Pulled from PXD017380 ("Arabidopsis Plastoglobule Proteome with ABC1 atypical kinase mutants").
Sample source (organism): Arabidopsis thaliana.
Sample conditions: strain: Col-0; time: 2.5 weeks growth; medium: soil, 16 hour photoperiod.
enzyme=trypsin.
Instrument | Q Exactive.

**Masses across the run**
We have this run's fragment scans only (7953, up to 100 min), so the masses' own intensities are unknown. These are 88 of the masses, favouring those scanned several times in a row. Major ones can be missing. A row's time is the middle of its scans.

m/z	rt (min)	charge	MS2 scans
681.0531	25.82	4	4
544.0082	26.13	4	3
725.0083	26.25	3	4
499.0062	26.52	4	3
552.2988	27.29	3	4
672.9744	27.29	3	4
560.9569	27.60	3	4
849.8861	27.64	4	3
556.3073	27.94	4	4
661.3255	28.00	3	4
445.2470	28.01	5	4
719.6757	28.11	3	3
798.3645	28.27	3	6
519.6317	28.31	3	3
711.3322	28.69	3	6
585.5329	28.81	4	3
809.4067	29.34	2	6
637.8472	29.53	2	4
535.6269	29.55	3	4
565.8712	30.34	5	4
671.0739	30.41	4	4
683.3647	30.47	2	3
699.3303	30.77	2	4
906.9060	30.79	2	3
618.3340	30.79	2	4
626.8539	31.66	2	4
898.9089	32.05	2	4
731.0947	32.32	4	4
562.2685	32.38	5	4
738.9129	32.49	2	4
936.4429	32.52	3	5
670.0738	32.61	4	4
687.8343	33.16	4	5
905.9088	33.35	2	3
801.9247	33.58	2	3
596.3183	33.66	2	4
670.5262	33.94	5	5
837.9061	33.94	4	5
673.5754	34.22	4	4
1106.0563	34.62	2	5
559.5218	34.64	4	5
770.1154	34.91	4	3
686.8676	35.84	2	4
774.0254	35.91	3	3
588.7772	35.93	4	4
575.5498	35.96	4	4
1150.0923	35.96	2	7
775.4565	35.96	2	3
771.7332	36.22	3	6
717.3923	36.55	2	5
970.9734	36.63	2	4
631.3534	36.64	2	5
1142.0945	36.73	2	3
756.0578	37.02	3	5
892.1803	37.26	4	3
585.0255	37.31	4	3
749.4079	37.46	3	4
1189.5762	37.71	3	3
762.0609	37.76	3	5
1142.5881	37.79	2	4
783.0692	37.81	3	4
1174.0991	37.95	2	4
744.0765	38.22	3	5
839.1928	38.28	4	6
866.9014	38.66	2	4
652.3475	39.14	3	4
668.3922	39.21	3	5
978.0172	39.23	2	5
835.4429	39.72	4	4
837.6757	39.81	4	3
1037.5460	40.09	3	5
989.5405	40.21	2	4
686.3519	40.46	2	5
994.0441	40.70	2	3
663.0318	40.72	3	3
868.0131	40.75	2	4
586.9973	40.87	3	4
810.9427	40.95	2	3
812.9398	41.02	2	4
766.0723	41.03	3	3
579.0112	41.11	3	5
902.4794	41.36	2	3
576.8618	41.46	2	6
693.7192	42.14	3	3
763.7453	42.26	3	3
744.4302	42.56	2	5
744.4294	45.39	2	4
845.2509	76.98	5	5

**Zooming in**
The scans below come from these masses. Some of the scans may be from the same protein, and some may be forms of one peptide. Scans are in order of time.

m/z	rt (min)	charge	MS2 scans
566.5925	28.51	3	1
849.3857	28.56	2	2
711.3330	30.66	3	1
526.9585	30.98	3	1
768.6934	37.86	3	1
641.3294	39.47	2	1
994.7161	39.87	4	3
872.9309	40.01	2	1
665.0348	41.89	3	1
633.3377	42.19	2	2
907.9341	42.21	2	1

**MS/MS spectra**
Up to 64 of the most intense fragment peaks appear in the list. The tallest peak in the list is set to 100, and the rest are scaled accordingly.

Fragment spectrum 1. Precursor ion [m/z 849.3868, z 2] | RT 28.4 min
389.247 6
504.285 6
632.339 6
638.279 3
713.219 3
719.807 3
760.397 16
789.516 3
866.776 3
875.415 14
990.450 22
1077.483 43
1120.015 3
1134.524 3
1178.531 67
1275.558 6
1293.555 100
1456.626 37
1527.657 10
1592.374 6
Interpretation: GLAYDTSDDQQDITR
Match confidence: 0.99
From: Ribulose bisphosphate carboxylase/oxygenase activase, chloroplastic (RCA, P10896)
Assignments:
y3 389.247
y4 504.285
y5 632.339
y11-H2O^2+ 638.279
y12-H2O^2+ 719.807
y6 760.397
y7 875.415
y8 990.450
y9 1077.483
y10 1178.531
y11-H2O 1275.558
y11 1293.555
y12 1456.626
y13 1527.657

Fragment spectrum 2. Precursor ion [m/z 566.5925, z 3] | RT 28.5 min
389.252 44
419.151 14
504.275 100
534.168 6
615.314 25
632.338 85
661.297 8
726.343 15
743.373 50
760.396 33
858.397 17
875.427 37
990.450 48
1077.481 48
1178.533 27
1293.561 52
The same neutral mass as scan 1, in a different charge state and at about the same time. The peaks in common include scan 1's y4, y5, y6, y7, y8, y9, y10 and y11.
Interpretation: GLAYDTSDDQQDITR
Match confidence: 0.99
From: Ribulose bisphosphate carboxylase/oxygenase activase, chloroplastic (RCA, P10896)
Assignments:
y3 389.252
y4 504.275
y5-NH3 615.314
y5 632.338
y6-NH3 743.373
y6 760.396
y7-NH3 858.397
y7 875.427
y8 990.450
y9 1077.481
y10 1178.533
y11 1293.561

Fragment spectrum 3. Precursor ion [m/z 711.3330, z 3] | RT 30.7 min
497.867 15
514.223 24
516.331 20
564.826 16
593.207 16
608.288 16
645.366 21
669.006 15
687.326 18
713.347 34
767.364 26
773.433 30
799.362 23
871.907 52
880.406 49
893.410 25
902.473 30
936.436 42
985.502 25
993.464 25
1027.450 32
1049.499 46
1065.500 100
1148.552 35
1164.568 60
Interpretation: LM(+15.99)EYGNMLVM(+31.99)EQENVKR
Match confidence: 0.90
From: Ribulose bisphosphate carboxylase/oxygenase activase, chloroplastic (RCA, P10896)
Assignments:
y4 516.331
y5 645.366
y6 773.433
y14^2+ 871.907
y7 902.473
y15^2+ 936.436
b9-H2O 1049.499
y8 1065.500
y9 1164.568

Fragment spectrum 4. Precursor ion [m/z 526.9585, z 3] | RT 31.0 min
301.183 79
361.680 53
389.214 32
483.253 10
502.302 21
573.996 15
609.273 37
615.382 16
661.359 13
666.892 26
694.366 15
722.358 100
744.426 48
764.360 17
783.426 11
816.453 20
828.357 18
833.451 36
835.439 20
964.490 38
Interpretation: GHREELIELINQK
Match confidence: 0.99
From: 5'-nucleotidase domain-containing protein 4 (AN1_LOCUS25143, A0A654G9M2)
Assignments:
b6^2+ 361.680
y3 389.214
y4 502.302
b5 609.273
y5 615.382
a6 694.366
b6 722.358
y6 744.426
b7 835.439
b8 964.490

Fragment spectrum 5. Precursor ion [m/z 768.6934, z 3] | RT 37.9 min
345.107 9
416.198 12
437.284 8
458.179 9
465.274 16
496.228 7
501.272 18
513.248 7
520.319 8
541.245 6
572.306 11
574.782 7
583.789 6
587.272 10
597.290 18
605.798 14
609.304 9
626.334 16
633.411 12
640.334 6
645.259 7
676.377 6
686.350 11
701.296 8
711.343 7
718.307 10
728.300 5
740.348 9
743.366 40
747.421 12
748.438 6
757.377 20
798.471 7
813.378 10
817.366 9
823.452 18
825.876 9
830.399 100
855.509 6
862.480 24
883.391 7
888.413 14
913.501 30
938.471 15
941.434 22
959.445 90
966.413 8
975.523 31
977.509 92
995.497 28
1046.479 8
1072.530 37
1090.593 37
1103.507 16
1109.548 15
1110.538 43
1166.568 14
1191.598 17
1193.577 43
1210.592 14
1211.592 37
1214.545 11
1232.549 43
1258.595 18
Interpretation: MGINPIMMSAGELESGNAGEPAK
Match confidence: 0.99
From: Ribulose bisphosphate carboxylase/oxygenase activase, chloroplastic (RCA, P10896)
Assignments:
b4 416.198
b5-NH3 496.228
y5 501.272
b5 513.248
y6 572.306
b6-NH3 609.304
b6 626.334
y7 686.350
b7-NH3 740.348
y8 743.366
b7 757.377
y9-NH3 813.378
y9 830.399
b8 888.413
y10-H2O 941.434
y10 959.445
b10 1046.479
y11 1072.530
b11 1103.507
b12-H2O 1214.545
b12 1232.549
y13 1258.595

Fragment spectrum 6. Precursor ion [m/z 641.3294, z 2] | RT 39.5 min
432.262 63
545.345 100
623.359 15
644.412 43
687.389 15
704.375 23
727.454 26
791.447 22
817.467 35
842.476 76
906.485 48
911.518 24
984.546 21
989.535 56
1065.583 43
Interpretation: DLFDM(+15.99)VIVSAR
Match confidence: 0.99
From: 5'-nucleotidase domain-containing protein 4 (AN1_LOCUS25143, A0A654G9M2)
Assignments:
y4 432.262
y5 545.345
y6 644.412
y7-CH4SO 727.454
y7 791.447
y8-CH4SO 842.476
y8 906.485

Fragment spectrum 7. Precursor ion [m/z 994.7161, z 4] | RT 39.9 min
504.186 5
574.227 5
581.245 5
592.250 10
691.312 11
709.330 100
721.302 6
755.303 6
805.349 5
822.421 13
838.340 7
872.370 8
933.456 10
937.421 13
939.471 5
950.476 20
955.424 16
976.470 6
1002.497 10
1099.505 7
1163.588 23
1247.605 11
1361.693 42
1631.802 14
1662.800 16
Interpretation: M(+15.99)GGTTQYTVNNQM(+15.99)VNATLMNIADNPTNVQLPGMYNK
Match confidence: 0.30
Other possibilities: M(+15.99)GGTTQYTVNNQMVNATLM(+15.99)NIADNPTNVQLPGMYNK (prob. 0.30)
From: Ribulose bisphosphate carboxylase/oxygenase activase, chloroplastic (RCA, P10896), if the peptide is right
Assignments for the leading candidate:
int(NNQM(+15.99)) 504.186
b6-H2O 574.227
y6 709.330
b7 755.303
y7 822.421
b8-H2O 838.340
y8-NH3 933.456
b9-H2O 937.421
y8 950.476
b9 955.424
y10 1163.588
y11-NH3 1247.605
y12 1361.693

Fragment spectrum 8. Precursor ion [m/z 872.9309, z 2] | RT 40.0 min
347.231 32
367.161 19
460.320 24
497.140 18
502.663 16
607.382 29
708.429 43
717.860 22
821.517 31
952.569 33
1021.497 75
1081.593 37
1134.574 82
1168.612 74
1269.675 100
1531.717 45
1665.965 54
Interpretation: VNDM(+15.99)TSEMITFLSIK
Match confidence: 0.99
From: Thiohydroximate-O-sulfate sulfur/sulfate-lyase (nitrile-forming) NSP1 (NSP1, Q9SDM9)
Assignments:
y3 347.231
y4 460.320
y5 607.382
y6 708.429
y7 821.517
y8 952.569
y9 1081.593
y10 1168.612
y11 1269.675
y13 1531.717

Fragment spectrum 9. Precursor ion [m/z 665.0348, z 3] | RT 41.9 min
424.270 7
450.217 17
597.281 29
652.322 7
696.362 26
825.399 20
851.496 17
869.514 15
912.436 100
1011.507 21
Interpretation: VLQTITGVGLVSEVFSESK
Match confidence: 0.90
From: Amidophosphoribosyltransferase 2, chloroplastic (ASE2, Q9STG9)
Assignments:
y4 450.217
y6 696.362
y7 825.399
b9-H2O 851.496
b9 869.514
y8 912.436
y9 1011.507

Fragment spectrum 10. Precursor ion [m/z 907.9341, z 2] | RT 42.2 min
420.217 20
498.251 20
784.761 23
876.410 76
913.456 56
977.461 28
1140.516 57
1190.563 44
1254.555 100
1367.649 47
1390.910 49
Interpretation: VSNFLNYTPFM(+15.99)YFR
Match confidence: 0.90
From: 5'-nucleotidase domain-containing protein 4 (AN1_LOCUS25143, A0A654G9M2)
Assignments:
y6 876.410
y7-CH4SO 913.456
y7 977.461
y8 1140.516
y9-CH4SO 1190.563
y9 1254.555
y10 1367.649

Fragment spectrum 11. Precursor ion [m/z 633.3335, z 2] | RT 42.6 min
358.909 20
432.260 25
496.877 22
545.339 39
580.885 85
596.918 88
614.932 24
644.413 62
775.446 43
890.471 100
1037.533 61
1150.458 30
Compared with scan 6, the neutral mass is about 15.99 Da lighter. Recurring here: scan 6's y4, y5 and y6. Moved by the same mass: scan 6's y7 to 775.446.
Interpretation: DLFDMVIVSAR
Match confidence: 0.99
From: 5'-nucleotidase domain-containing protein 4 (AN1_LOCUS25143, A0A654G9M2)
Assignments:
y4 432.260
y5 545.339
y6 644.413
y7 775.446
y8 890.471
y9 1037.533

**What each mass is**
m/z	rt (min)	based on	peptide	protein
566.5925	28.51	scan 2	GLAYDTSDDQQDITR	RCA
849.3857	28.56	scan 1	GLAYDTSDDQQDITR	RCA
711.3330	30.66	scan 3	LM(+15.99)EYGNMLVM(+31.99)EQENVKR	RCA
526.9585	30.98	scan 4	GHREELIELINQK	5'-nucleotidase domain-containing protein 4 (A0A654G9M2)
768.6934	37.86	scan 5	MGINPIMMSAGELESGNAGEPAK	RCA
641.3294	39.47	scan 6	DLFDM(+15.99)VIVSAR	5'-nucleotidase domain-containing protein 4 (A0A654G9M2)
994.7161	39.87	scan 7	M(+15.99)GGTTQYTVNNQM(+15.99)VNATLMNIADNPTNVQLPGMYNK (only a guess)	RCA, if the peptide is right
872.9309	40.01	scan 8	VNDM(+15.99)TSEMITFLSIK	NSP1
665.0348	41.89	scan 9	VLQTITGVGLVSEVFSESK	ASE2
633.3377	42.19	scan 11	DLFDMVIVSAR	5'-nucleotidase domain-containing protein 4 (A0A654G9M2)
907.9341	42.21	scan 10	VSNFLNYTPFM(+15.99)YFR	5'-nucleotidase domain-containing protein 4 (A0A654G9M2)

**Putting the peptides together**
- Scans 1, 2, 3 and 5: 3 peptides of Ribulose bisphosphate carboxylase/oxygenase activase, chloroplastic (RCA, P10896). These scans cover residues 73-87, 182-204 and 393-409 of its 474 residues. Scan 7 may belong here too.
- Scans 4, 6, 10 and 11: 3 peptides of 5'-nucleotidase domain-containing protein 4 (AN1_LOCUS25143, A0A654G9M2). These scans cover residues 397-407, 500-512 and 610-623 of its 642 residues.